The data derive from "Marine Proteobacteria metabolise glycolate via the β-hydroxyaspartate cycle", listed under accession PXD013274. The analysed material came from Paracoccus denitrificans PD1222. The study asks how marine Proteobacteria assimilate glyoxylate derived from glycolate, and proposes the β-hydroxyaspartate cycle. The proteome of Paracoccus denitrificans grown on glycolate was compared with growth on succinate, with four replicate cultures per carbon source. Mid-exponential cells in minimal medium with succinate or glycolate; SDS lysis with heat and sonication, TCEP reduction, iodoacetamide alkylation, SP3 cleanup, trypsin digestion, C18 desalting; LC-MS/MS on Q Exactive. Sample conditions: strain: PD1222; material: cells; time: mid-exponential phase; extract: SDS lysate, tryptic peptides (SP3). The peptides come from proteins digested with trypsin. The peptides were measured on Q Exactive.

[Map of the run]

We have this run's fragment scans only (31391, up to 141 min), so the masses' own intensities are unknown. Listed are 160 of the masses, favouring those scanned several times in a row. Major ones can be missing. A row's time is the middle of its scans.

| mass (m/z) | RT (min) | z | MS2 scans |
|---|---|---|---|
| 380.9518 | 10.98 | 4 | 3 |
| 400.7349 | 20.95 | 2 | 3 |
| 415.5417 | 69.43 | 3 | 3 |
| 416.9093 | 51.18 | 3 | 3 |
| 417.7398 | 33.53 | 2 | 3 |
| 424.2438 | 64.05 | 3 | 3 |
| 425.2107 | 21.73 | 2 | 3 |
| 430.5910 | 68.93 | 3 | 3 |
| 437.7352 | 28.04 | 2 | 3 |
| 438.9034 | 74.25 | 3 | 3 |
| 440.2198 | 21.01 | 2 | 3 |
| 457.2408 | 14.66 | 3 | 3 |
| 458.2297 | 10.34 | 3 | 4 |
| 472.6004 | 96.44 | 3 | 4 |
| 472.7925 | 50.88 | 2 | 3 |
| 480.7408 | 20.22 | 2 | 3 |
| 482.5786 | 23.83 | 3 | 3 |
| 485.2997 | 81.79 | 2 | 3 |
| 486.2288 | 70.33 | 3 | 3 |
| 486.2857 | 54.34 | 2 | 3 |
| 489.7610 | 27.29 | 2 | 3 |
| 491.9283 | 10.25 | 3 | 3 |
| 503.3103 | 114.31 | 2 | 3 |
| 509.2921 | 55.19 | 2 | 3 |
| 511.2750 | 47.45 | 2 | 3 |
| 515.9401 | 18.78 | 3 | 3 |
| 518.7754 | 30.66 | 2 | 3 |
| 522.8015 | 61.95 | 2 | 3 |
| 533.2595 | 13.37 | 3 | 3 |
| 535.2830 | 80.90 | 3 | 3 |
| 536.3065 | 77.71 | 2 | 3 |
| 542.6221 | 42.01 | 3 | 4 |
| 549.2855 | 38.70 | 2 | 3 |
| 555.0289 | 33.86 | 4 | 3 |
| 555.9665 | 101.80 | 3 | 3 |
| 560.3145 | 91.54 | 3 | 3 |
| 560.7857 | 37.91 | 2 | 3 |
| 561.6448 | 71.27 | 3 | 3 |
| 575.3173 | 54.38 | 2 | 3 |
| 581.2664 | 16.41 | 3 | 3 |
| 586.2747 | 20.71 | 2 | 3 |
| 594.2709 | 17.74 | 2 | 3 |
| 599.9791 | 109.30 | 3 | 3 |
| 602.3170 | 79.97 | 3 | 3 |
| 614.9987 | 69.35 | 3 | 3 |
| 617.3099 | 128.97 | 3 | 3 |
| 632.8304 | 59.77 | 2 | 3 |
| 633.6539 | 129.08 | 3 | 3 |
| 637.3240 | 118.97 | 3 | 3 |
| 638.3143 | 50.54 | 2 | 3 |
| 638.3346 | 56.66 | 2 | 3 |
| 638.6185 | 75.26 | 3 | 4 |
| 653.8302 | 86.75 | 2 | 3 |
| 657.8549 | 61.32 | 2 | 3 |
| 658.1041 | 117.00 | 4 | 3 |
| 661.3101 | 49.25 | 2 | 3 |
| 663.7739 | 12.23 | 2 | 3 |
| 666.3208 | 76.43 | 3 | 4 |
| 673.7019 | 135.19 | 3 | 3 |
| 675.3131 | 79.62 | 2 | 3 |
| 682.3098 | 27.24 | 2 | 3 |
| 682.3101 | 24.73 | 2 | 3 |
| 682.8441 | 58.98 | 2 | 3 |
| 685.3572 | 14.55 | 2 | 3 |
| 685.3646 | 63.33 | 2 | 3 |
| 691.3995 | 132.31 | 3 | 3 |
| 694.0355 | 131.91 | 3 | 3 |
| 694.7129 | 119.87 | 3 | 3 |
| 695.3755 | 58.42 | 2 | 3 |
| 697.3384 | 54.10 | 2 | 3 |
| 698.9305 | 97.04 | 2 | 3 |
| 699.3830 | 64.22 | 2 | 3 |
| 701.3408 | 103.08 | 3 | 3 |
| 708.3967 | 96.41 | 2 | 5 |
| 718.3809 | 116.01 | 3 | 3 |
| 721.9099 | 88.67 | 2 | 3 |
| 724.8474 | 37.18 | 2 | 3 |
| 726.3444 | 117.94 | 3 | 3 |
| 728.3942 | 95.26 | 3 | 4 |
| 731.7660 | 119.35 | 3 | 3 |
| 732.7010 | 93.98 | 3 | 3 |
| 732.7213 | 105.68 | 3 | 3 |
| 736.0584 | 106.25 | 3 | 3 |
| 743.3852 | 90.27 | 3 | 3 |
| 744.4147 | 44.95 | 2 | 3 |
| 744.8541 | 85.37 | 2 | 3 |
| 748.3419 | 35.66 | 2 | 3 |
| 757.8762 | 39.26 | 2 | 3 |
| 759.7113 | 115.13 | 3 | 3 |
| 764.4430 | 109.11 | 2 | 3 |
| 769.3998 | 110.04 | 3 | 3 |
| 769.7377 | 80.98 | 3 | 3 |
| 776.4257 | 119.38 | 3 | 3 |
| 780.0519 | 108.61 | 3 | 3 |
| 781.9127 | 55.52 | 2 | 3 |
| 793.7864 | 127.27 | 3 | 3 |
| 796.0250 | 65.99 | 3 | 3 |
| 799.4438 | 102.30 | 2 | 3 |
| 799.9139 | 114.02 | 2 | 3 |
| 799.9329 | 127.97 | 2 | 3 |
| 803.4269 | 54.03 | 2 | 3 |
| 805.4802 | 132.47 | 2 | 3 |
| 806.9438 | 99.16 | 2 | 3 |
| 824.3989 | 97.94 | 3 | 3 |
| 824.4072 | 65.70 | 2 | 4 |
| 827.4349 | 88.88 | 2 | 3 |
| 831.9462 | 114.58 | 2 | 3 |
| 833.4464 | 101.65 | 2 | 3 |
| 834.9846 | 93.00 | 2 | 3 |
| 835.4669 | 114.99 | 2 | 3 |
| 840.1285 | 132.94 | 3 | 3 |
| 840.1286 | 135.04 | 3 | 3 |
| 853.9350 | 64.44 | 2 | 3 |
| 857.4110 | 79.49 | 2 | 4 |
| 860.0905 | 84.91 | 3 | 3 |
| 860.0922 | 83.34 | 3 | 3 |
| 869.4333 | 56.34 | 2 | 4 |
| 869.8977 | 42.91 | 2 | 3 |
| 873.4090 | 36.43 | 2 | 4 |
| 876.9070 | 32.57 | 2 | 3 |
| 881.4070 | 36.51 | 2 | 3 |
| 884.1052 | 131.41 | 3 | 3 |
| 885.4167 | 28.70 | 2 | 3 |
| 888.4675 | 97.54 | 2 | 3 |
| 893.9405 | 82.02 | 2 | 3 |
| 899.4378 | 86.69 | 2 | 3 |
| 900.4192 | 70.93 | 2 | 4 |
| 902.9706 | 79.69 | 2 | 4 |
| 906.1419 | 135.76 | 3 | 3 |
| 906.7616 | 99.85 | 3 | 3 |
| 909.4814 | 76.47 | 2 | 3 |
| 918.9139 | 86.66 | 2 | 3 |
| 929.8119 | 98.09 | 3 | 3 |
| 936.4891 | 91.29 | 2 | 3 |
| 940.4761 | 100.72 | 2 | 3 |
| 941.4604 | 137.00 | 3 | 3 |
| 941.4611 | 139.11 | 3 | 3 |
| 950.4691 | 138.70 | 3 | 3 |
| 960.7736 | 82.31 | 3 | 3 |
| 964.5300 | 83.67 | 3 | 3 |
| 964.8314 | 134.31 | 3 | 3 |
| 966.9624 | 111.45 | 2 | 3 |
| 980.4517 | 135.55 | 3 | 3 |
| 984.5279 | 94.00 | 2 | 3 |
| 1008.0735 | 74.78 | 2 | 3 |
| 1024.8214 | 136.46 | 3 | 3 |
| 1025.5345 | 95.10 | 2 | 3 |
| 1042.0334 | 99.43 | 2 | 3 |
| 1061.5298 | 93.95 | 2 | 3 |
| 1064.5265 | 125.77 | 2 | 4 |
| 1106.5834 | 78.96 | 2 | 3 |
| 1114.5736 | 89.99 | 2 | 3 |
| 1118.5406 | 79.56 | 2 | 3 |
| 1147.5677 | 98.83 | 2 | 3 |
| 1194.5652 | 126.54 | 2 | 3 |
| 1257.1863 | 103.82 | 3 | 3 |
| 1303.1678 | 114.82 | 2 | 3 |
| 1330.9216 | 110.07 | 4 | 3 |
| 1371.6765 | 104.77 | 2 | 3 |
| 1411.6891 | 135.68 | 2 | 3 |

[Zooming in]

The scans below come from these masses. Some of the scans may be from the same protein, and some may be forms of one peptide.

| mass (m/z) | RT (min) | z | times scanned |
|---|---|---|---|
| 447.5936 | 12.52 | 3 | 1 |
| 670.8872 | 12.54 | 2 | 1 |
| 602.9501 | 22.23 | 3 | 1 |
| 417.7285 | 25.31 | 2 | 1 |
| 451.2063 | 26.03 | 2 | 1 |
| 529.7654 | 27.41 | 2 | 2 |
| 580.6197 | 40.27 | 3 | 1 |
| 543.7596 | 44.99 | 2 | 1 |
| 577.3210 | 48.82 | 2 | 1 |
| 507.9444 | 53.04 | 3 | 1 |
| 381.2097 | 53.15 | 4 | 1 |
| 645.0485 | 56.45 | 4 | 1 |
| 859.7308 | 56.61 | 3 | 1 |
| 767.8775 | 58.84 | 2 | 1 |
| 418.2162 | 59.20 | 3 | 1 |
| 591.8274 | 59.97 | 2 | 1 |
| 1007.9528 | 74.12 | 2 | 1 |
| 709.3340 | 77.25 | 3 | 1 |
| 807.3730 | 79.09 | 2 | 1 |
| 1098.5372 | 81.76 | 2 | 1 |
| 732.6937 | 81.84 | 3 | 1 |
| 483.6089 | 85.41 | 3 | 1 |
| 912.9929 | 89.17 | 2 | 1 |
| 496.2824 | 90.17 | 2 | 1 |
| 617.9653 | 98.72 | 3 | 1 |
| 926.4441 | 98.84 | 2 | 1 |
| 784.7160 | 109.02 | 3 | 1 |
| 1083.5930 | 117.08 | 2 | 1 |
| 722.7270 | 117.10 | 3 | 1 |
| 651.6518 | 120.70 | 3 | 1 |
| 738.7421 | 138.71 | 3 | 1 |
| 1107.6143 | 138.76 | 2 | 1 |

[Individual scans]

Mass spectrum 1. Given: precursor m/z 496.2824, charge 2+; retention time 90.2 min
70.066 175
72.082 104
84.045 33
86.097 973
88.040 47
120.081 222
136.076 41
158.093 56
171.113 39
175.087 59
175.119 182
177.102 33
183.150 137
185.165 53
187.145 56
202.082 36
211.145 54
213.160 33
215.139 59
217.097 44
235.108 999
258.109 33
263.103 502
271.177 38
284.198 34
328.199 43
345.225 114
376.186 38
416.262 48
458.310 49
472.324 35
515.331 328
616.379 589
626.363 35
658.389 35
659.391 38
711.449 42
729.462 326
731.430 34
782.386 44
Sequence: DFLTGIGLR - very strong, 99%
From: N5-carboxyaminoimidazole ribonucleotide synthase (purK, A1B449)
Fragment assignments: 86.10 (L/I immonium) | 88.04 (a1) | 120.08 (F immonium) | 158.09 (y1-17) | 171.11 (internal GI) | 175.12 (y1) | 187.15 (internal LT-28) | 215.14 (internal LT) | 235.11 (a2) | 263.10 (b2) | 271.18 (y2-17) | 284.20 (internal IGL) | 328.20 (y3-17) | 345.23 (y3) | 376.19 (b3) | 458.31 (y4) | 515.33 (y5) | 616.38 (y6) | 711.45 (y7-18) | 729.46 (y7)

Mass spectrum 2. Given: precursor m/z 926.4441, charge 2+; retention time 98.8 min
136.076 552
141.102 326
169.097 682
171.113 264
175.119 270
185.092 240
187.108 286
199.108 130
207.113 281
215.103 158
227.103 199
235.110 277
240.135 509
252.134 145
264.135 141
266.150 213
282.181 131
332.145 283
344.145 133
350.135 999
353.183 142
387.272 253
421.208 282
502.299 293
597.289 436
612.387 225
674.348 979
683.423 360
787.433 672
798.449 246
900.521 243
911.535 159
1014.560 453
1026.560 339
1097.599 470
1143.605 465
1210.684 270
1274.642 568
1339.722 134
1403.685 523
Sequence: YADVEMENLIGDDVLR - very strong, 99%
From: N5-carboxyaminoimidazole ribonucleotide synthase (purK, A1B449)
Fragment assignments: 136.08 (Y immonium) | 171.11 (internal IG) | 175.12 (y1) | 187.11 (internal DV-28) | 207.11 (a2) | 215.10 (internal DV) | 235.11 (b2) | 344.15 (internal DVE) | 350.14 (b3) | 387.27 (y3) | 502.30 (y4) | 674.35 (y6) | 787.43 (y7) | 900.52 (y8) | 1014.56 (y9) | 1143.61 (y10) | 1274.64 (y11) | 1403.69 (y12)

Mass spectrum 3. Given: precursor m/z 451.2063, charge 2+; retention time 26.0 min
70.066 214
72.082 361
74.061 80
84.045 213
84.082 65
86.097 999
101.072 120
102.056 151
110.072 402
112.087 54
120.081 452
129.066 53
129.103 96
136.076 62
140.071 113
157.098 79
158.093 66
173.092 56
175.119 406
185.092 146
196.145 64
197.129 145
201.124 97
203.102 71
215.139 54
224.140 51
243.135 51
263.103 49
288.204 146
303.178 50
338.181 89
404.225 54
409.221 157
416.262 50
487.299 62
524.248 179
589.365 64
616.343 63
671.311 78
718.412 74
Sequence: ETFDAYR - strong, 90%
From: TRAP dicarboxylate transporter-DctP subunit (Pden_3209, A1B6Z6)
Fragment assignments: 74.06 (T immonium) | 84.05 (E-18 immonium) | 102.06 (a1) | 112.09 (R-17 immonium) | 120.08 (F immonium) | 136.08 (Y immonium) | 158.09 (y1-17) | 175.12 (y1) | 203.10 (a2) | 338.18 (y2) | 409.22 (y3) | 524.25 (y4) | 671.31 (y5)

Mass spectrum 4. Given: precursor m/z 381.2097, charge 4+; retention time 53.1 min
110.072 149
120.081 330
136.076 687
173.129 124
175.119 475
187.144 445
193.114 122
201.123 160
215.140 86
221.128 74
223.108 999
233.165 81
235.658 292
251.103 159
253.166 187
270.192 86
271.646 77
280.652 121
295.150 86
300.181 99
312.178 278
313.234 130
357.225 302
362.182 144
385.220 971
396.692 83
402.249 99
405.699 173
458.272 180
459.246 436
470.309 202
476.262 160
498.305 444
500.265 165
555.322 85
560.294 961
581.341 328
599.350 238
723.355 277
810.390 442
Sequence: IRDITLSYTFHR - very strong, 99%
From: Cytochrome c oxidase assembly protein CtaG (ctaG, A1BA38)
Fragment assignments: 110.07 (H immonium) | 120.08 (F immonium) | 136.08 (Y immonium) | 173.13 (internal LS-28) | 175.12 (y1) | 187.14 (internal IT-28) | 193.11 (b3^2+) | 201.12 (internal LS) | 215.14 (internal IT) | 223.11 (internal SY-28) | 251.10 (internal SY) | 253.17 (b2-17) | 270.19 (b2) | 271.65 (y4-18^2+) | 280.65 (y4^2+) | 295.15 (y2-17) | 300.18 (b5^2+) | 312.18 (y2) | 357.23 (a3) | 362.18 (y5^2+) | 385.22 (b3) | 396.69 (y6-18^2+) | 405.70 (y6^2+) | 459.25 (y3) | 470.31 (a4) | 498.31 (b4) | 560.29 (y4) | 581.34 (b5-18) | 599.35 (b5) | 723.36 (y5) | 810.39 (y6)

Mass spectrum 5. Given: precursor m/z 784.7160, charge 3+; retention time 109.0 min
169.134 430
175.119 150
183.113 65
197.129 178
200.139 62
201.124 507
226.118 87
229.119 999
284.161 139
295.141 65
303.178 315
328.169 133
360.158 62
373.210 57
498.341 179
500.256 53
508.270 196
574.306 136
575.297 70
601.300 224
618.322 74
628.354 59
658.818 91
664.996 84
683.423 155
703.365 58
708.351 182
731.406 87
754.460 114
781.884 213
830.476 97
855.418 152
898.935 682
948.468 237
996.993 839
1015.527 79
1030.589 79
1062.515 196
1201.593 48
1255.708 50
Sequence: VEMPVSFFVDADLVNDRDAGR - very strong, 99%
From: Cytochrome c oxidase assembly protein CtaG (ctaG, A1BA38)
Fragment assignments: 169.13 (internal PV-28) | 175.12 (y1) | 197.13 (internal PV) | 201.12 (a2) | 229.12 (b2) | 284.16 (internal PVS) | 303.18 (y3) | 328.17 (internal MPV) | 360.16 (b3) | 508.27 (y9^2+) | 574.31 (y5) | 601.30 (y11^2+) | 658.82 (y12^2+) | 665.00 (y18^3+) | 708.35 (y13^2+) | 781.88 (y14^2+) | 855.42 (y15^2+) | 898.94 (y16^2+) | 948.47 (y17^2+) | 996.99 (y18^2+) | 1015.53 (y9) | 1062.52 (y19^2+) | 1201.59 (y11)
Another precursor seems to contribute: STWPDEAPGGVPQSLVLDISGAR (3+), giving 618.32 (y6) | 731.41 (y7) | 830.48 (y8) | 1030.59 (y10) | 1255.71 (y12)

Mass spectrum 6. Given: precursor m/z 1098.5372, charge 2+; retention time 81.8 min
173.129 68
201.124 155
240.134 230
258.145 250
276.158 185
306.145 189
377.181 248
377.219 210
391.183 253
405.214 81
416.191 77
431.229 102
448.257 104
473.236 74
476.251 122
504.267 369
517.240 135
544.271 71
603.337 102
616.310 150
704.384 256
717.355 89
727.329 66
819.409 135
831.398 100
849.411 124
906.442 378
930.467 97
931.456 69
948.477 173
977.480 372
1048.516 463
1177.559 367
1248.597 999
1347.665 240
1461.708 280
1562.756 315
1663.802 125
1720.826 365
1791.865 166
Sequence: VTGFAGTTNVAEAASDTVLDEK - very strong, 99%
From: Cytochrome c oxidase assembly protein CtaG (ctaG, A1BA38)
Fragment assignments: 173.13 (a2) | 201.12 (b2) | 240.13 (b3-18) | 258.15 (b3) | 276.16 (y2) | 306.15 (internal TGF) | 377.18 (internal TGFA) | 377.22 (a4) | 391.18 (y3) | 405.21 (b4) | 448.26 (a5) | 476.25 (b5) | 504.27 (y4) | 603.34 (y5) | 616.31 (b7-18) | 704.38 (y6) | 717.36 (b8-18) | 819.41 (y7) | 831.40 (b9-18) | 849.41 (b9) | 906.44 (y8) | 930.47 (b10-18) | 931.46 (b10-17) | 948.48 (b10) | 977.48 (y9) | 1048.52 (y10) | 1177.56 (y11) | 1248.60 (y12) | 1347.67 (y13) | 1461.71 (y14) | 1562.76 (y15) | 1663.80 (y16) | 1720.83 (y17) | 1791.87 (y18)

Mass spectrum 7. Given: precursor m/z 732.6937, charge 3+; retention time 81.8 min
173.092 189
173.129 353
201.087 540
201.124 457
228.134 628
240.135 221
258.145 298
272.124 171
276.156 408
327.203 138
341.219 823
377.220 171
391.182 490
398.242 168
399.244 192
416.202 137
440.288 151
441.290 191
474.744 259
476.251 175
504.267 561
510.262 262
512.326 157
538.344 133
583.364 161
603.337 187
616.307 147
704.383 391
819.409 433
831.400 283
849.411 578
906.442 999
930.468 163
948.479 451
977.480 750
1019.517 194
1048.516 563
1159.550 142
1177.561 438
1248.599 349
The same neutral mass as scan 6, at another charge and at about the same time. Shared peaks include scan 6's y5, y6, y7, y8, y9, y10, y11 and y12.
Sequence: VTGFAGTTNVAEAASDTVLDEK - very strong, 99%
From: Cytochrome c oxidase assembly protein CtaG (ctaG, A1BA38)
Fragment assignments: 173.09 (internal AE-28) | 173.13 (a2) | 201.09 (internal AE) | 201.12 (b2) | 240.14 (b3-18) | 258.15 (b3) | 272.12 (internal AEA) | 276.16 (y2) | 391.18 (y3) | 476.25 (b5) | 504.27 (y4) | 603.34 (y5) | 616.31 (b7-18) | 704.38 (y6) | 819.41 (y7) | 831.40 (b9-18) | 849.41 (b9) | 906.44 (y8) | 930.47 (b10-18) | 948.48 (b10) | 977.48 (y9) | 1019.52 (b11) | 1048.52 (y10) | 1159.55 (y11-18) | 1177.56 (y11) | 1248.60 (y12)

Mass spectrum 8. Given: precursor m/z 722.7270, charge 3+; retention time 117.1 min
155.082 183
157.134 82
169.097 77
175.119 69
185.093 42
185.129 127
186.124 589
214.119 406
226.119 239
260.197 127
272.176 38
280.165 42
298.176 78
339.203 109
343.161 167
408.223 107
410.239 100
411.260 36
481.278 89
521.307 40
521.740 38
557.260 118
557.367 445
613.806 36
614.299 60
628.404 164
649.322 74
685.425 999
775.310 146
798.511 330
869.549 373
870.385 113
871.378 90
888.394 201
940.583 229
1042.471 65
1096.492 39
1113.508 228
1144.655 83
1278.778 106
Sequence: NVETESDLPGALAALGAPSILK - very strong, 99%
From: N5-carboxyaminoimidazole ribonucleotide synthase (purK, A1B449)
Fragment assignments: 155.08 (internal PG) | 157.13 (internal AL-28) | 169.10 (internal AP) | 185.09 (internal PS) | 185.13 (internal AL) | 186.12 (a2) | 214.12 (b2) | 226.12 (internal PGA) | 260.20 (y2) | 280.17 (internal PSI-18) | 298.18 (internal PSI) | 339.20 (internal LPGA) | 343.16 (b3) | 410.24 (internal PGALA) | 411.26 (internal PSIL) | 481.28 (internal PGALAA) | 557.37 (y5) | 628.40 (y6) | 685.43 (y7) | 775.31 (b7) | 798.51 (y8) | 869.55 (y9) | 870.39 (b8-18) | 871.38 (b8-17) | 888.39 (b8) | 940.58 (y10) | 1042.47 (b10) | 1113.51 (b11) | 1278.78 (y14)

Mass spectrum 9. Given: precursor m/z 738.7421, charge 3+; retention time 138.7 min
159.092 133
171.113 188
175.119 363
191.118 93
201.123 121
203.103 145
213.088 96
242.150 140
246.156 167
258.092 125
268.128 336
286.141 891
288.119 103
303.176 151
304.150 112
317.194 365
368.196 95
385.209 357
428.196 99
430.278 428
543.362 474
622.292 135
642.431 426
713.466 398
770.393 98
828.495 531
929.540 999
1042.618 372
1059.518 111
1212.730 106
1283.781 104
Sequence: TTTVPC[Carbamidomethyl]GLTAGLLTDAVLIAAR - very strong, 99%
From: N5-carboxyaminoimidazole ribonucleotide synthase (purK, A1B449)
Fragment assignments: 171.11 (internal GL) | 175.12 (y1) | 201.12 (internal TV) | 203.10 (b2) | 242.15 (internal AGL) | 246.16 (y2) | 258.09 (internal PC[Carbamidomethyl]) | 286.14 (b3-18) | 288.12 (internal TDA) | 304.15 (b3) | 317.19 (y3) | 385.21 (b4-18) | 428.20 (internal PC[Carbamidomethyl]GL) | 430.28 (y4) | 543.36 (y5) | 642.43 (y6) | 713.47 (y7) | 828.50 (y8) | 929.54 (y9) | 1042.62 (y10) | 1059.52 (b11) | 1212.73 (y12) | 1283.78 (y13)

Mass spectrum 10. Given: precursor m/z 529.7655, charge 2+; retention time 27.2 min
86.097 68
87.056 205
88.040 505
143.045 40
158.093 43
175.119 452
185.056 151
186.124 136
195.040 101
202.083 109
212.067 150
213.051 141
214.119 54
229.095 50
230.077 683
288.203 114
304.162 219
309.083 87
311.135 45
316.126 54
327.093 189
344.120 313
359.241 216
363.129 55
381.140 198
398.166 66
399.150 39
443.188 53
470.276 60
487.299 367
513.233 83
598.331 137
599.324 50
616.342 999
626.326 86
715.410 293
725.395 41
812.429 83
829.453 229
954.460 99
Sequence: DNNVEQALR - very strong, 99%
From: Small ribosomal subunit protein bS21 (rpsU, A1B4B5)
Fragment assignments: 86.10 (L/I immonium) | 87.06 (N immonium) | 88.04 (a1) | 158.09 (y1-17) | 175.12 (y1) | 186.12 (internal NV-28) | 202.08 (a2) | 212.07 (b2-18) | 213.05 (b2-17) | 214.12 (internal NV) | 229.10 (internal NN) | 230.08 (b2) | 288.20 (y2) | 316.13 (a3) | 327.09 (b3-17) | 344.12 (b3) | 359.24 (y3) | 443.19 (b4) | 470.28 (y4-17) | 487.30 (y4) | 598.33 (y5-18) | 616.34 (y5) | 715.41 (y6) | 812.43 (y7-17) | 829.45 (y7)

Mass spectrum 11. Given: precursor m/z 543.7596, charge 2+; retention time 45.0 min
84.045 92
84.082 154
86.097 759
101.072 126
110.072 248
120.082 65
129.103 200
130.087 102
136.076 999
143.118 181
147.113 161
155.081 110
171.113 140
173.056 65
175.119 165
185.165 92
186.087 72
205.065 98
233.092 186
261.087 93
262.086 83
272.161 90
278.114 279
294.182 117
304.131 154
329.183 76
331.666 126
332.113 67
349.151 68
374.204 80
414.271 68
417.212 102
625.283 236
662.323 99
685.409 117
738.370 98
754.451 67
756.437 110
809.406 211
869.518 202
Sequence: YNALSDEFK - very strong, 99%
From: TRAP dicarboxylate transporter-DctP subunit (Pden_3209, A1B6Z6)
Fragment assignments: 84.05 (E-18 immonium) | 84.08 (K-17 immonium) | 86.10 (L/I immonium) | 120.08 (F immonium) | 129.10 (y1-18) | 130.09 (y1-17) | 136.08 (Y immonium) | 147.11 (y1) | 186.09 (internal NA) | 261.09 (b2-17) | 272.16 (internal ALS) | 278.11 (b2) | 294.18 (y2) | 349.15 (b3) | 625.28 (y5) | 738.37 (y6) | 809.41 (y7)

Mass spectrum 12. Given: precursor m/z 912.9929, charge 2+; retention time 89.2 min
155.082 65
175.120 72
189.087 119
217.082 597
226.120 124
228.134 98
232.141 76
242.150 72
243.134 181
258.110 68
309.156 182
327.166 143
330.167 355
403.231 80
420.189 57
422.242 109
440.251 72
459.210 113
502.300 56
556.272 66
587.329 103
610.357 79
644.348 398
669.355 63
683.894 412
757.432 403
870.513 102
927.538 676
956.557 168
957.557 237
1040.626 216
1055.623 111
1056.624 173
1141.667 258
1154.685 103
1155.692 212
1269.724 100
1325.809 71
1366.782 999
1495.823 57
Sequence: SELEPGATIGILGGGQLGR - very strong, 99%
From: N5-carboxyaminoimidazole ribonucleotide synthase (purK, A1B449)
Fragment assignments: 155.08 (internal PG) | 175.12 (y1) | 189.09 (a2) | 217.08 (b2) | 226.12 (internal PGA) | 228.13 (internal LGG) | 232.14 (y2) | 242.15 (internal QL) | 243.13 (internal EL) | 327.17 (internal PGAT) | 330.17 (b3) | 440.25 (internal PGATI) | 459.21 (b4) | 587.33 (y6) | 644.35 (y7) | 683.89 (y15^2+) | 757.43 (y8) | 870.51 (y9) | 927.54 (y10) | 1040.63 (y11) | 1141.67 (y12) | 1269.72 (y14) | 1366.78 (y15) | 1495.82 (y16)

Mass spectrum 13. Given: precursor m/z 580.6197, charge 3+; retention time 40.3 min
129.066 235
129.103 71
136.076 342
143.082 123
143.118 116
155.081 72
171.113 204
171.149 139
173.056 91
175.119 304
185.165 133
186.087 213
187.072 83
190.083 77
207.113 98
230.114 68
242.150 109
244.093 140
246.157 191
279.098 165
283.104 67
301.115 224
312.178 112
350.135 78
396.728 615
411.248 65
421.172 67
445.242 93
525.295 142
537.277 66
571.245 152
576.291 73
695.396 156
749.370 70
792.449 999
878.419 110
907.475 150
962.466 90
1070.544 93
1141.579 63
Sequence: GADGQVAAYDPGLNVHR - very strong, 99%
From: N5-carboxyaminoimidazole ribonucleotide synthase (purK, A1B449)
Fragment assignments: 129.07 (b2) | 136.08 (Y immonium) | 143.08 (internal AA) | 143.12 (internal VA-28) | 155.08 (internal PG) | 171.11 (internal VA) | 173.06 (internal DG) | 175.12 (y1) | 186.09 (internal GQ) | 187.07 (internal AD) | 242.15 (internal VAA) | 244.09 (b3) | 279.10 (internal YD) | 283.10 (b4-18) | 301.12 (b4) | 312.18 (y2) | 350.14 (internal AYD) | 396.73 (y7^2+) | 411.25 (y3) | 421.17 (internal AAYD) | 525.30 (y4) | 695.40 (y6) | 792.45 (y7) | 907.48 (y8) | 1070.54 (y9) | 1141.58 (y10)

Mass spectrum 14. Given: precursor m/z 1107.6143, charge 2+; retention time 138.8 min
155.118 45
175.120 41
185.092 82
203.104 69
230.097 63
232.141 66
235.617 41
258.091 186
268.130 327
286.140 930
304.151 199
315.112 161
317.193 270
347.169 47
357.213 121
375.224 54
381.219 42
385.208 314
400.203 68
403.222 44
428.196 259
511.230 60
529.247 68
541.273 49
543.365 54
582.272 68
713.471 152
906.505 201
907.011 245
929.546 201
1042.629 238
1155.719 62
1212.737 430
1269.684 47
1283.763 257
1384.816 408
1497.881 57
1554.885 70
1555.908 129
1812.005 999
The same neutral mass as scan 9, at another charge and at about the same time. Shared peaks include that scan's y1, y3, y5, y7, y9, y10, y12 and y13.
Sequence: TTTVPC[Carbamidomethyl]GLTAGLLTDAVLIAAR - very strong, 99%
From: N5-carboxyaminoimidazole ribonucleotide synthase (purK, A1B449)
Fragment assignments: 175.12 (y1) | 185.09 (b2-18) | 203.10 (b2) | 230.10 (internal PC[Carbamidomethyl]-28) | 258.09 (internal PC[Carbamidomethyl]) | 286.14 (b3-18) | 304.15 (b3) | 315.11 (internal PC[Carbamidomethyl]G) | 317.19 (y3) | 375.22 (a4) | 385.21 (b4-18) | 403.22 (b4) | 428.20 (internal PC[Carbamidomethyl]GL) | 529.25 (internal PC[Carbamidomethyl]GLT) | 543.37 (y5) | 713.47 (y7) | 906.51 (y18^2+) | 907.01 (y18^2+ isotope) | 929.55 (y9) | 1042.63 (y10) | 1155.72 (y11) | 1212.74 (y12) | 1283.76 (y13) | 1384.82 (y14) | 1497.88 (y15) | 1812.01 (y18)

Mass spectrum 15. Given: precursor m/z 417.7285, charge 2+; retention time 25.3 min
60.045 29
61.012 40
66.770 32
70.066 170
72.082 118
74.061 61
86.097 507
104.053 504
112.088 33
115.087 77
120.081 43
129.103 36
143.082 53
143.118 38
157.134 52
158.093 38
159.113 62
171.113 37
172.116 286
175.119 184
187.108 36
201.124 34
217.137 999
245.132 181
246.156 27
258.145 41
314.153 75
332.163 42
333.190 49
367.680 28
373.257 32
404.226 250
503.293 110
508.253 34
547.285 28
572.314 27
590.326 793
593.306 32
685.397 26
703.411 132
Sequence: MLSVAASR - very strong, 99%
From: N5-carboxyaminoimidazole ribonucleotide synthase (purK, A1B449)
Fragment assignments: 60.05 (S immonium) | 72.08 (V immonium) | 86.10 (L/I immonium) | 104.05 (M immonium) | 112.09 (R-17 immonium) | 115.09 (internal AA-28) | 143.08 (internal AA) | 143.12 (internal VA-28) | 158.09 (y1-17) | 159.11 (internal SV-28) | 171.11 (internal VA) | 175.12 (y1) | 187.11 (internal SV) | 201.12 (internal LS) | 217.14 (a2) | 245.13 (b2) | 258.15 (internal SVA) | 314.15 (b3-18) | 332.16 (b3) | 333.19 (y3) | 404.23 (y4) | 503.29 (y5) | 572.31 (y6-18) | 590.33 (y6) | 685.40 (y7-18) | 703.41 (y7)

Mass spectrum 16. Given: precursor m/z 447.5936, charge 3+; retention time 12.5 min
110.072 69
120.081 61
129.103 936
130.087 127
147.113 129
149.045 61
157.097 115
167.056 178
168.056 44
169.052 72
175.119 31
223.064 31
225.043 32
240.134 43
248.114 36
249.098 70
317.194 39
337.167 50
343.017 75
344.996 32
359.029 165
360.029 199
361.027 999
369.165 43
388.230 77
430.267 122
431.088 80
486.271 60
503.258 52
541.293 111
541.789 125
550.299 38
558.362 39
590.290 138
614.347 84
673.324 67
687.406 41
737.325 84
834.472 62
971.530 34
Sequence: LKQHFEKPSVK - very strong, 99%
From: Small ribosomal subunit protein bS21 (rpsU, A1B4B5)
Fragment assignments: 110.07 (H immonium) | 120.08 (F immonium) | 129.10 (y1-18) | 130.09 (y1-17) | 147.11 (y1) | 430.27 (y4) | 486.27 (y8^2+) | 541.29 (y9-18^2+) | 541.79 (y9-17^2+) | 550.30 (y9^2+) | 558.36 (y5) | 614.35 (y10^2+) | 687.41 (y6) | 834.47 (y7) | 971.53 (y8)

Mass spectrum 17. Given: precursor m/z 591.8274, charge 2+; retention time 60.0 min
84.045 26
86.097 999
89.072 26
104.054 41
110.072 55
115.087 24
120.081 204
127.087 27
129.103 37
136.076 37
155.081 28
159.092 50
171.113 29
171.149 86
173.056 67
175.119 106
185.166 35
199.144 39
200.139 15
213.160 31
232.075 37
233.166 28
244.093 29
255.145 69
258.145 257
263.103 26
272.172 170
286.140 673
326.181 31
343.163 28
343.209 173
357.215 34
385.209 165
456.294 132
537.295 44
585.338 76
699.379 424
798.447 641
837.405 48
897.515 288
Sequence: DGLVVNEIAPR - very strong, 99%
From: N5-carboxyaminoimidazole ribonucleotide synthase (purK, A1B449)
Fragment assignments: 84.05 (E-18 immonium) | 86.10 (L/I immonium) | 171.11 (internal GL) | 171.15 (internal VV-28) | 173.06 (b2) | 175.12 (y1) | 185.17 (internal LV-28) | 199.14 (internal VV) | 213.16 (internal LV) | 244.09 (internal NE) | 255.15 (y2-17) | 258.15 (a3) | 272.17 (y2) | 286.14 (b3) | 326.18 (y3-17) | 343.16 (internal VNE) | 343.21 (y3) | 357.22 (a4) | 385.21 (b4) | 456.29 (y4) | 585.34 (y5) | 699.38 (y6) | 798.45 (y7) | 897.52 (y8)

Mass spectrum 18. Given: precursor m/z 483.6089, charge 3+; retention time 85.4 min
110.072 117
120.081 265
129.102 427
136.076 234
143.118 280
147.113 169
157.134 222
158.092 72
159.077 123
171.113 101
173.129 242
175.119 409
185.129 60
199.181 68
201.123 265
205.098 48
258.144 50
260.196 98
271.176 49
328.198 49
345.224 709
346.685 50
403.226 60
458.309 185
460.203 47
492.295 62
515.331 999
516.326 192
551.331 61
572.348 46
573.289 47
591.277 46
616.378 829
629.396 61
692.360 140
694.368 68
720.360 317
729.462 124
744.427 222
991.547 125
Against scan 1, the neutral mass is about 457.25 Da heavier. The peaks in common include that scan's y1, y3, y4, y5, y6 and y7. Shifted by that mass: scan 1's b2 to 720.36 (b6 here).
Sequence: LSEKDFLTGIGLR - very strong, 99%
From: N5-carboxyaminoimidazole ribonucleotide synthase (purK, A1B449)
Fragment assignments: 120.08 (F immonium) | 143.12 (internal GI-28) | 158.09 (y1-17) | 159.08 (internal TG) | 171.11 (internal GI) | 173.13 (a2) | 175.12 (y1) | 201.12 (b2) | 258.14 (internal EK) | 271.18 (y2-17) | 328.20 (y3-17) | 345.22 (y3) | 458.31 (y4) | 460.20 (internal SEKD) | 515.33 (y5) | 573.29 (b5) | 616.38 (y6) | 692.36 (a6) | 720.36 (b6) | 729.46 (y7)

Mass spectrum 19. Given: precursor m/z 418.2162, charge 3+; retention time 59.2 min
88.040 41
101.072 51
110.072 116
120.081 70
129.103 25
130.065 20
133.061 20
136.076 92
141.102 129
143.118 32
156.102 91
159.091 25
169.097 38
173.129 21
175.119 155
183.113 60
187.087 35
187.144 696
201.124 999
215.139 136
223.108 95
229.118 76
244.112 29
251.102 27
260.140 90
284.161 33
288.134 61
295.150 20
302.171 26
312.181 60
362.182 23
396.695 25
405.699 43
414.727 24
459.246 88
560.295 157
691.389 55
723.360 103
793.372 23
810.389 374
Against scan 4, this peptide measures about 269.18 Da lighter. The peaks in common include that scan's y1, y2, y3, y4, y5, y5^2+, y6 and y6^2+. Shifted by that mass: scan 4's b4 to 229.12 (b2 here).
Sequence: DITLSYTFHR - very strong, 99%
From: Cytochrome c oxidase assembly protein CtaG (ctaG, A1BA38)
Fragment assignments: 88.04 (a1) | 110.07 (H immonium) | 120.08 (F immonium) | 136.08 (Y immonium) | 175.12 (y1) | 187.14 (internal IT-28) | 201.12 (a2) | 215.14 (internal IT) | 223.11 (internal SY-28) | 229.12 (b2) | 251.10 (internal SY) | 295.15 (y2-17) | 302.17 (a3) | 312.18 (y2) | 362.18 (y5^2+) | 396.70 (y6-18^2+) | 405.70 (y6^2+) | 459.25 (y3) | 560.30 (y4) | 723.36 (y5) | 810.39 (y6)

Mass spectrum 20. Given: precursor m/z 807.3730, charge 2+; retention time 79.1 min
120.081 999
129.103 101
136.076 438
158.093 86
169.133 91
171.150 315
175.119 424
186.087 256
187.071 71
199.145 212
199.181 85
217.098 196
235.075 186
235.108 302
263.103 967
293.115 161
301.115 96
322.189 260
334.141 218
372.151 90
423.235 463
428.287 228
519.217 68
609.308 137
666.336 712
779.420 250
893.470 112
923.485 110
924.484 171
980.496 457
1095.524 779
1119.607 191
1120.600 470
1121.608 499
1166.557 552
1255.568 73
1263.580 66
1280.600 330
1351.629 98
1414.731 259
Sequence: FDANADSNLGWTFR - very strong, 99%
From: Cytochrome c oxidase assembly protein CtaG (ctaG, A1BA38)
Fragment assignments: 120.08 (F immonium) | 158.09 (y1-17) | 175.12 (y1) | 186.09 (internal AN) | 187.07 (internal DA) | 235.11 (a2) | 263.10 (b2) | 301.12 (internal DAN) | 322.19 (y2) | 334.14 (b3) | 372.15 (internal DANA) | 423.24 (y3) | 519.22 (b5) | 609.31 (y4) | 666.34 (y5) | 779.42 (y6) | 893.47 (y7) | 980.50 (y8) | 1095.52 (y9) | 1166.56 (y10) | 1263.58 (y11-17) | 1280.60 (y11) | 1351.63 (y12)

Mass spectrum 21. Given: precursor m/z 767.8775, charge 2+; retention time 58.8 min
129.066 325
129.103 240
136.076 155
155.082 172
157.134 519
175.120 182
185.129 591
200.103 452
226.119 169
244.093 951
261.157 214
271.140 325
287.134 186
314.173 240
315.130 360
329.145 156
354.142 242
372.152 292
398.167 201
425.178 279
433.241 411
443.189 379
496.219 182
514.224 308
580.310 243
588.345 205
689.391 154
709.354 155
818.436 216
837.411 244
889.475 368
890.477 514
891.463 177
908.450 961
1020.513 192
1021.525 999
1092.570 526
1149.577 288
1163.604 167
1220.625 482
Sequence: AGDAGAAIAQEFTANK - very strong, 99%
From: TRAP dicarboxylate transporter-DctP subunit (Pden_3209, A1B6Z6)
Fragment assignments: 129.07 (b2) | 129.10 (y1-18) | 157.13 (internal AI-28) | 185.13 (internal AI) | 200.10 (internal AQ) | 244.09 (b3) | 261.16 (y2) | 271.14 (internal AGAA) | 287.13 (a4) | 315.13 (b4) | 329.15 (internal AQE) | 354.14 (b5-18) | 372.15 (b5) | 425.18 (b6-18) | 433.24 (y4) | 443.19 (b6) | 496.22 (b7-18) | 514.22 (b7) | 580.31 (y5) | 709.35 (y6) | 837.41 (y7) | 908.45 (y8) | 1021.53 (y9) | 1092.57 (y10) | 1163.60 (y11) | 1220.63 (y12)

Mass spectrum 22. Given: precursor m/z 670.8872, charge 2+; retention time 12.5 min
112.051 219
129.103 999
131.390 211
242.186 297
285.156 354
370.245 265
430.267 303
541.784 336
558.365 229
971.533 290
The same neutral mass as scan 16, at another charge and at about the same time. The peaks in common include scan 16's y4, y5 and y8.
Sequence: LKQHFEKPSVK - strong, 90%
From: Small ribosomal subunit protein bS21 (rpsU, A1B4B5)
Fragment assignments: 129.10 (y1-18) | 242.19 (b2) | 370.25 (b3) | 430.27 (y4) | 541.78 (y9-17^2+) | 558.37 (y5) | 971.53 (y8)

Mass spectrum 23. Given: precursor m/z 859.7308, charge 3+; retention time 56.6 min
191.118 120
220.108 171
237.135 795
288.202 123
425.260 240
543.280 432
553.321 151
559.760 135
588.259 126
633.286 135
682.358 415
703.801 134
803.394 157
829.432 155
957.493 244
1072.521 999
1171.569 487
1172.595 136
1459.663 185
Sequence: VHNSGHWTQAGC[Carbamidomethyl]AVDQFEQHIR - very strong, 99%
From: N5-carboxyaminoimidazole ribonucleotide synthase (purK, A1B449)
Fragment assignments: 237.14 (b2) | 288.20 (y2) | 425.26 (y3) | 553.32 (y4) | 559.76 (b10^2+) | 588.26 (b11^2+) | 682.36 (y5) | 703.80 (b13^2+) | 829.43 (y6) | 957.49 (y7) | 1072.52 (y8) | 1171.57 (y9) | 1459.66 (y12)

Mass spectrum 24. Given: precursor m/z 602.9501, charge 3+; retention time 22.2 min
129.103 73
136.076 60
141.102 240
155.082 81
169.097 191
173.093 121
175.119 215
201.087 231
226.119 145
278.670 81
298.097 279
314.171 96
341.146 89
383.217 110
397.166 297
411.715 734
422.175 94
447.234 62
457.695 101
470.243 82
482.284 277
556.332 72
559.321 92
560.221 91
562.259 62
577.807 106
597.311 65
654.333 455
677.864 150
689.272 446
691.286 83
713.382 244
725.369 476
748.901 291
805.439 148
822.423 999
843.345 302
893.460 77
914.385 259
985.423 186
Sequence: C[Carbamidomethyl]HVYEPGAAPAGDVAHR - very strong, 99%
From: N5-carboxyaminoimidazole ribonucleotide synthase (purK, A1B449)
Fragment assignments: 136.08 (Y immonium) | 141.10 (internal AP-28) | 155.08 (internal PG) | 169.10 (internal AP) | 175.12 (y1) | 226.12 (internal PGA) | 298.10 (b2) | 341.15 (internal PAGD) | 383.22 (y3) | 397.17 (b3) | 411.72 (y8^2+) | 422.18 (b7^2+) | 447.23 (y9^2+) | 457.70 (b8^2+) | 482.28 (y4) | 597.31 (y5) | 654.33 (y6) | 689.27 (b5) | 725.37 (y7) | 822.42 (y8) | 843.35 (b7) | 893.46 (y9) | 914.39 (b8) | 985.42 (b9)

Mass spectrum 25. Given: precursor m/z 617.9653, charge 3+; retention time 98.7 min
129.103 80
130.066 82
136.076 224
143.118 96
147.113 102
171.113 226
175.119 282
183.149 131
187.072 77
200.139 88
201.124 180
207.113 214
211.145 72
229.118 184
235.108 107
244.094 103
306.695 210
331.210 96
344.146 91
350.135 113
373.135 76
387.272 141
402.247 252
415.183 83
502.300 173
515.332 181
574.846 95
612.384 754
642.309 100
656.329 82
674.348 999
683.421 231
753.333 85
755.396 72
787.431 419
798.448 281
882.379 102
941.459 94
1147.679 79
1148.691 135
The same neutral mass as scan 2, in a different charge state and at about the same time. The peaks in common include that scan's b2, b3, y1, y3, y4, y6 and y7.
Sequence: YADVEMENLIGDDVLR - strong, 90%
From: N5-carboxyaminoimidazole ribonucleotide synthase (purK, A1B449)
Fragment assignments: 136.08 (Y immonium) | 175.12 (y1) | 207.11 (a2) | 235.11 (b2) | 344.15 (internal DVE) | 350.14 (b3) | 387.27 (y3) | 415.18 (internal ADVE) | 502.30 (y4) | 674.35 (y6) | 787.43 (y7)
Another precursor seems to contribute: VAVDQELADLDAPLAGVR (3+), giving 171.11 (b2) | 331.21 (y3) | 402.25 (y4) | 515.33 (y5) | 612.38 (y6) | 642.31 (b6) | 683.42 (y7) | 755.40 (b7) | 798.45 (y8) | 941.46 (b9)

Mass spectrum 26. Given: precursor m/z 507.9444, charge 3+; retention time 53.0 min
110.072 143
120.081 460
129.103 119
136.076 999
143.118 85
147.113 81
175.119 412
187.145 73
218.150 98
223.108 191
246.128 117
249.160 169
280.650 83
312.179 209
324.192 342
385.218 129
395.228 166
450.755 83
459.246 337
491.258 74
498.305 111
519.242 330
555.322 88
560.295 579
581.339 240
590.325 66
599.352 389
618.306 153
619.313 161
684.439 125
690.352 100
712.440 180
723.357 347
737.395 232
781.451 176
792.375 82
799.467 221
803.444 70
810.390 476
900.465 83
Same neutral mass as scan 4, at another charge and at about the same time. Recurring here: scan 4's b5, y1, y2, y3, y4, y4^2+, y5 and y6.
Sequence: IRDITLSYTFHR - very strong, 99%
From: Cytochrome c oxidase assembly protein CtaG (ctaG, A1BA38)
Fragment assignments: 110.07 (H immonium) | 120.08 (F immonium) | 136.08 (Y immonium) | 175.12 (y1) | 280.65 (y4^2+) | 312.18 (y2) | 385.22 (b3) | 459.25 (y3) | 498.31 (b4) | 560.30 (y4) | 581.34 (b5-18) | 599.35 (b5) | 618.31 (y10-17^2+) | 684.44 (a6) | 712.44 (b6) | 723.36 (y5) | 781.45 (b7-18) | 792.38 (y6-18) | 799.47 (b7) | 810.39 (y6)

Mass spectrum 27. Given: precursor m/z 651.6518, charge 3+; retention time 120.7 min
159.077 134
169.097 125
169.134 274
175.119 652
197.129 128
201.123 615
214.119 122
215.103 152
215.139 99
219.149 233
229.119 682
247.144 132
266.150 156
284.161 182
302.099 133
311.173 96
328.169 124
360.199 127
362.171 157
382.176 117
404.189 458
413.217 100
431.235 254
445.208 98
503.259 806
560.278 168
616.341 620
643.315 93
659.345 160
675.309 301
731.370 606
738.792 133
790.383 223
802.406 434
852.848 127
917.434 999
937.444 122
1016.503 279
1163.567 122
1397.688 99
Relative to scan 5, the neutral mass is about 399.19 Da lighter. The peaks in common include that scan's b2 and y1. Shifted by that mass: scan 5's y9 to 616.34 (y5 here), y11 to 802.41 (y7 here).
Sequence: VEMPVSFFVDADLVNDR - very strong, 99%
From: Cytochrome c oxidase assembly protein CtaG (ctaG, A1BA38)
Fragment assignments: 169.13 (internal PV-28) | 175.12 (y1) | 197.13 (internal PV) | 201.12 (a2) | 214.12 (internal VN) | 215.10 (internal VD) | 219.15 (internal FV-28) | 229.12 (b2) | 247.14 (internal FV) | 266.15 (internal PVS-18) | 284.16 (internal PVS) | 302.10 (internal DAD) | 328.17 (internal MPV) | 362.17 (internal FVD) | 382.18 (internal SFF) | 404.19 (y3) | 503.26 (y4) | 616.34 (y5) | 643.32 (b6) | 731.37 (y6) | 790.38 (b7) | 802.41 (y7) | 917.43 (y8) | 937.44 (b8) | 1016.50 (y9) | 1163.57 (y10)

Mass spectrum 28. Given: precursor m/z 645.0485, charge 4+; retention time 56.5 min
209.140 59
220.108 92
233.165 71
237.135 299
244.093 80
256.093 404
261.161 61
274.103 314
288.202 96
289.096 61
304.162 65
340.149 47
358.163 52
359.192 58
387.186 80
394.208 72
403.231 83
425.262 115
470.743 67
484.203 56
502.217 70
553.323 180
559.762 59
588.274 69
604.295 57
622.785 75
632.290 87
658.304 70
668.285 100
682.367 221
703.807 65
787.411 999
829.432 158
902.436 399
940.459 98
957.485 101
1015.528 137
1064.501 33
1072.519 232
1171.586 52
The same neutral mass as scan 23, in a different charge state and at about the same time. Shared peaks include that scan's y2, y3, y4, y5, y6, y7, y8 and y9.
Sequence: VHNSGHWTQAGC[Carbamidomethyl]AVDQFEQHIR - very strong, 99%
From: N5-carboxyaminoimidazole ribonucleotide synthase (purK, A1B449)
Fragment assignments: 209.14 (a2) | 237.14 (b2) | 288.20 (y2) | 289.10 (internal AGC[Carbamidomethyl]) | 425.26 (y3) | 470.74 (y7-17^2+) | 553.32 (y4) | 559.76 (b10^2+) | 588.27 (b11^2+) | 604.30 (a6) | 632.29 (b6) | 668.29 (b12^2+) | 682.37 (y5) | 703.81 (b13^2+) | 829.43 (y6) | 940.46 (y7-17) | 957.49 (y7) | 1072.52 (y8) | 1171.59 (y9)
Another precursor seems to contribute: GSELDPTWVER (2+), giving 274.10 (b3) | 304.16 (y2) | 387.19 (b4) | 403.23 (y3) | 502.22 (b5) | 787.41 (y6) | 902.44 (y7) | 1015.53 (y8)

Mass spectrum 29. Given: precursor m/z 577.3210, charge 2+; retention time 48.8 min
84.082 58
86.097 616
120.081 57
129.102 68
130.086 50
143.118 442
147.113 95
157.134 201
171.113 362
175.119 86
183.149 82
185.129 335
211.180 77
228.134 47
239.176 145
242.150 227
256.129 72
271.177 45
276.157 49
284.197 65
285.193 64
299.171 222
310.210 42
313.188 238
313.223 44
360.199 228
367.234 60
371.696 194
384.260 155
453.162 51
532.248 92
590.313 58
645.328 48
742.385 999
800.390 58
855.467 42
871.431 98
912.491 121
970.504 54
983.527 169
Sequence: AVAGLPLGDGQR - very strong, 99%
From: N5-carboxyaminoimidazole ribonucleotide synthase (purK, A1B449)
Fragment assignments: 86.10 (L/I immonium) | 143.12 (a2) | 171.11 (b2) | 175.12 (y1) | 228.13 (internal VAG) | 242.15 (b3) | 271.18 (a4) | 299.17 (b4) | 360.20 (y3) | 371.70 (y7^2+) | 532.25 (y5) | 645.33 (y6) | 742.39 (y7) | 855.47 (y8) | 912.49 (y9) | 983.53 (y10)

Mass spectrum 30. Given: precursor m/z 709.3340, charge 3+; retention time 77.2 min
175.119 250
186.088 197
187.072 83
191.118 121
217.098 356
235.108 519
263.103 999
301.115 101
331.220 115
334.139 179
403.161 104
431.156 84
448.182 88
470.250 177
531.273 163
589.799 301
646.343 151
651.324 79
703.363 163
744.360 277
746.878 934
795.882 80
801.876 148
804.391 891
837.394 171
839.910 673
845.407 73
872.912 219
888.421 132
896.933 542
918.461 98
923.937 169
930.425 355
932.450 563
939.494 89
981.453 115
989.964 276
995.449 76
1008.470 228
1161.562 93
Relative to scan 20, this peptide measures about 512.25 Da heavier. The peaks in common include that scan's b2, b3 and y1.
Sequence: FDANADSNLGWTFRPMQR - very strong, 99%
From: Cytochrome c oxidase assembly protein CtaG (ctaG, A1BA38)
Fragment assignments: 175.12 (y1) | 186.09 (internal AN) | 187.07 (internal DA) | 235.11 (a2) | 263.10 (b2) | 301.12 (internal DAN) | 334.14 (b3) | 431.16 (b4-17) | 448.18 (b4) | 531.27 (y4) | 589.80 (y9^2+) | 646.34 (y10^2+) | 703.36 (y11^2+) | 746.88 (y12^2+) | 795.88 (y13-17^2+) | 804.39 (y13^2+) | 839.91 (y14^2+) | 888.42 (y15-17^2+) | 896.93 (y15^2+) | 918.46 (y7-17) | 923.94 (y16-17^2+) | 932.45 (y16^2+) | 981.45 (y17-17^2+) | 989.96 (y17^2+) | 1161.56 (y9-17)

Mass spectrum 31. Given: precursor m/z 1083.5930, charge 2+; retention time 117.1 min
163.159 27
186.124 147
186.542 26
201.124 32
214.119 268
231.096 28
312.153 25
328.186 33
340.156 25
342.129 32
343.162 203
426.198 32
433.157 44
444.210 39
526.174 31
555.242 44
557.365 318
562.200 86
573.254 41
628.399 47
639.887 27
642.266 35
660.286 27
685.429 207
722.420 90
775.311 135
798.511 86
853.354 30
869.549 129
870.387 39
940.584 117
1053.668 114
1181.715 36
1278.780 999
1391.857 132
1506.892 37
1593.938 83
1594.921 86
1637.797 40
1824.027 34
Same neutral mass as scan 8, at another charge and at about the same time. Shared peaks include that scan's b7, y5, y6, y7, y8, y9, y10 and y14.
Sequence: NVETESDLPGALAALGAPSILK - strong, 90%
From: N5-carboxyaminoimidazole ribonucleotide synthase (purK, A1B449)
Fragment assignments: 186.12 (a2) | 201.12 (internal SI) | 214.12 (b2) | 231.10 (internal ET) | 343.16 (b3) | 426.20 (b4-18) | 433.16 (internal TESD) | 444.21 (b4) | 555.24 (b5-18) | 557.37 (y5) | 573.25 (b5) | 628.40 (y6) | 639.89 (y14^2+) | 642.27 (b6-18) | 660.29 (b6) | 685.43 (y7) | 775.31 (b7) | 798.51 (y8) | 869.55 (y9) | 870.39 (b8-18) | 940.58 (y10) | 1053.67 (y11) | 1181.72 (y13) | 1278.78 (y14) | 1391.86 (y15) | 1506.89 (y16) | 1593.94 (y17) | 1824.03 (y19)

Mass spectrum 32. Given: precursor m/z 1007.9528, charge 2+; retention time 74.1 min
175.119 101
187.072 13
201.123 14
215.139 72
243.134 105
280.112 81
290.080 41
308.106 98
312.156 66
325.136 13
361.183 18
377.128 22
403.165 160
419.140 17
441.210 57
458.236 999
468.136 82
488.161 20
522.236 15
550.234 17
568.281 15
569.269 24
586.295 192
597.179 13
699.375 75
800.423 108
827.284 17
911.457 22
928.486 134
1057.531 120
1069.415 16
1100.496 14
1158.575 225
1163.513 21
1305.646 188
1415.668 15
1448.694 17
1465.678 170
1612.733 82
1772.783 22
Sequence: IEC[Carbamidomethyl]FC[Carbamidomethyl]FTEQTLQPGER - very strong, 99%
From: Cytochrome c oxidase assembly protein CtaG (ctaG, A1BA38)
Fragment assignments: 175.12 (y1) | 187.07 (internal GE) | 215.14 (a2) | 243.13 (b2) | 280.11 (internal C[Carbamidomethyl]F-28) | 290.08 (internal EC[Carbamidomethyl]) | 308.11 (internal C[Carbamidomethyl]F) | 361.18 (y3) | 403.17 (b3) | 441.21 (y4-17) | 458.24 (y4) | 468.14 (internal C[Carbamidomethyl]FC[Carbamidomethyl]) | 522.24 (a4) | 550.23 (b4) | 568.28 (y5-18) | 569.27 (y5-17) | 586.30 (y5) | 597.18 (internal EC[Carbamidomethyl]FC[Carbamidomethyl]) | 699.38 (y6) | 800.42 (y7) | 911.46 (y8-17) | 928.49 (y8) | 1057.53 (y9) | 1069.42 (b8-18) | 1158.58 (y10) | 1305.65 (y11) | 1465.68 (y12) | 1612.73 (y13) | 1772.78 (y14)

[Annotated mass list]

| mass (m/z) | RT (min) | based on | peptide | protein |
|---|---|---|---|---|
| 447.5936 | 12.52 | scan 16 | LKQHFEKPSVK | rpsU |
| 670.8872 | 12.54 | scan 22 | LKQHFEKPSVK | rpsU |
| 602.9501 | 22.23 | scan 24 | C[Carbamidomethyl]HVYEPGAAPAGDVAHR | purK |
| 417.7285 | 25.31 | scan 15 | MLSVAASR | purK |
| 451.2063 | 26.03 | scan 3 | ETFDAYR | TRAP dicarboxylate transporter-DctP subunit (A1B6Z6) |
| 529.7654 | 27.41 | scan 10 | DNNVEQALR | rpsU |
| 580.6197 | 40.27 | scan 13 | GADGQVAAYDPGLNVHR | purK |
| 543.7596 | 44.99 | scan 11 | YNALSDEFK | TRAP dicarboxylate transporter-DctP subunit (A1B6Z6) |
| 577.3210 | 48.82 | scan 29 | AVAGLPLGDGQR | purK |
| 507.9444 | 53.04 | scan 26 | IRDITLSYTFHR | ctaG |
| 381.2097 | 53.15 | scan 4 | IRDITLSYTFHR | ctaG |
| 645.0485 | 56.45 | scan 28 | VHNSGHWTQAGC[Carbamidomethyl]AVDQFEQHIR | purK |
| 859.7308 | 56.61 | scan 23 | VHNSGHWTQAGC[Carbamidomethyl]AVDQFEQHIR | purK |
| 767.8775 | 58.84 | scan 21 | AGDAGAAIAQEFTANK | TRAP dicarboxylate transporter-DctP subunit (A1B6Z6) |
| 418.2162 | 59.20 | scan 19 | DITLSYTFHR | ctaG |
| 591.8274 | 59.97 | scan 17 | DGLVVNEIAPR | purK |
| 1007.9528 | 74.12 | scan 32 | IEC[Carbamidomethyl]FC[Carbamidomethyl]FTEQTLQPGER | ctaG |
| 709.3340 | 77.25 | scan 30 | FDANADSNLGWTFRPMQR | ctaG |
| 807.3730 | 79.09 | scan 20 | FDANADSNLGWTFR | ctaG |
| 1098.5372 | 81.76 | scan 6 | VTGFAGTTNVAEAASDTVLDEK | ctaG |
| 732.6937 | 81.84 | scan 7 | VTGFAGTTNVAEAASDTVLDEK | ctaG |
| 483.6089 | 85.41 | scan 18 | LSEKDFLTGIGLR | purK |
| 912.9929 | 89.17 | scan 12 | SELEPGATIGILGGGQLGR | purK |
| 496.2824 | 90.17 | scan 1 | DFLTGIGLR | purK |
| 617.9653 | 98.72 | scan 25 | YADVEMENLIGDDVLR | purK |
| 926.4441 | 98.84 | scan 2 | YADVEMENLIGDDVLR | purK |
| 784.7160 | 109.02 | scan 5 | VEMPVSFFVDADLVNDRDAGR | ctaG |
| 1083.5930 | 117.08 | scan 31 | NVETESDLPGALAALGAPSILK | purK |
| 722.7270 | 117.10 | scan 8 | NVETESDLPGALAALGAPSILK | purK |
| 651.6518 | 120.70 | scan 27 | VEMPVSFFVDADLVNDR | ctaG |
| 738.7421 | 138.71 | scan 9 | TTTVPC[Carbamidomethyl]GLTAGLLTDAVLIAAR | purK |
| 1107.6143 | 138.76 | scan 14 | TTTVPC[Carbamidomethyl]GLTAGLLTDAVLIAAR | purK |

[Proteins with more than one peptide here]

- Scans 1, 2, 8, 9, 12, 13, 14, 15, 17, 18, 23, 24, 25, 28, 29 and 31: 12 peptides of N5-carboxyaminoimidazole ribonucleotide synthase (purK, A1B449). These scans cover residues 2-28, 33-49, 106-118, 124-145, 191-207, 213-234 and 254-314 of its 347 residues.
- Scans 3, 11 and 21: 3 peptides of TRAP dicarboxylate transporter-DctP subunit (Pden_3209, A1B6Z6). These scans cover residues 123-138, 247-255 and 326-332 of its 337 residues.
- Scans 4, 5, 6, 7, 19, 20, 26, 27, 30 and 32: 8 peptides of Cytochrome c oxidase assembly protein CtaG (ctaG, A1BA38). These scans cover residues 40-61, 66-83 and 127-175 of its 195 residues.
- Scans 10, 16 and 22: 2 peptides of Small ribosomal subunit protein bS21 (rpsU, A1B4B5). These scans cover residues 7-15 and 32-42 of its 68 residues.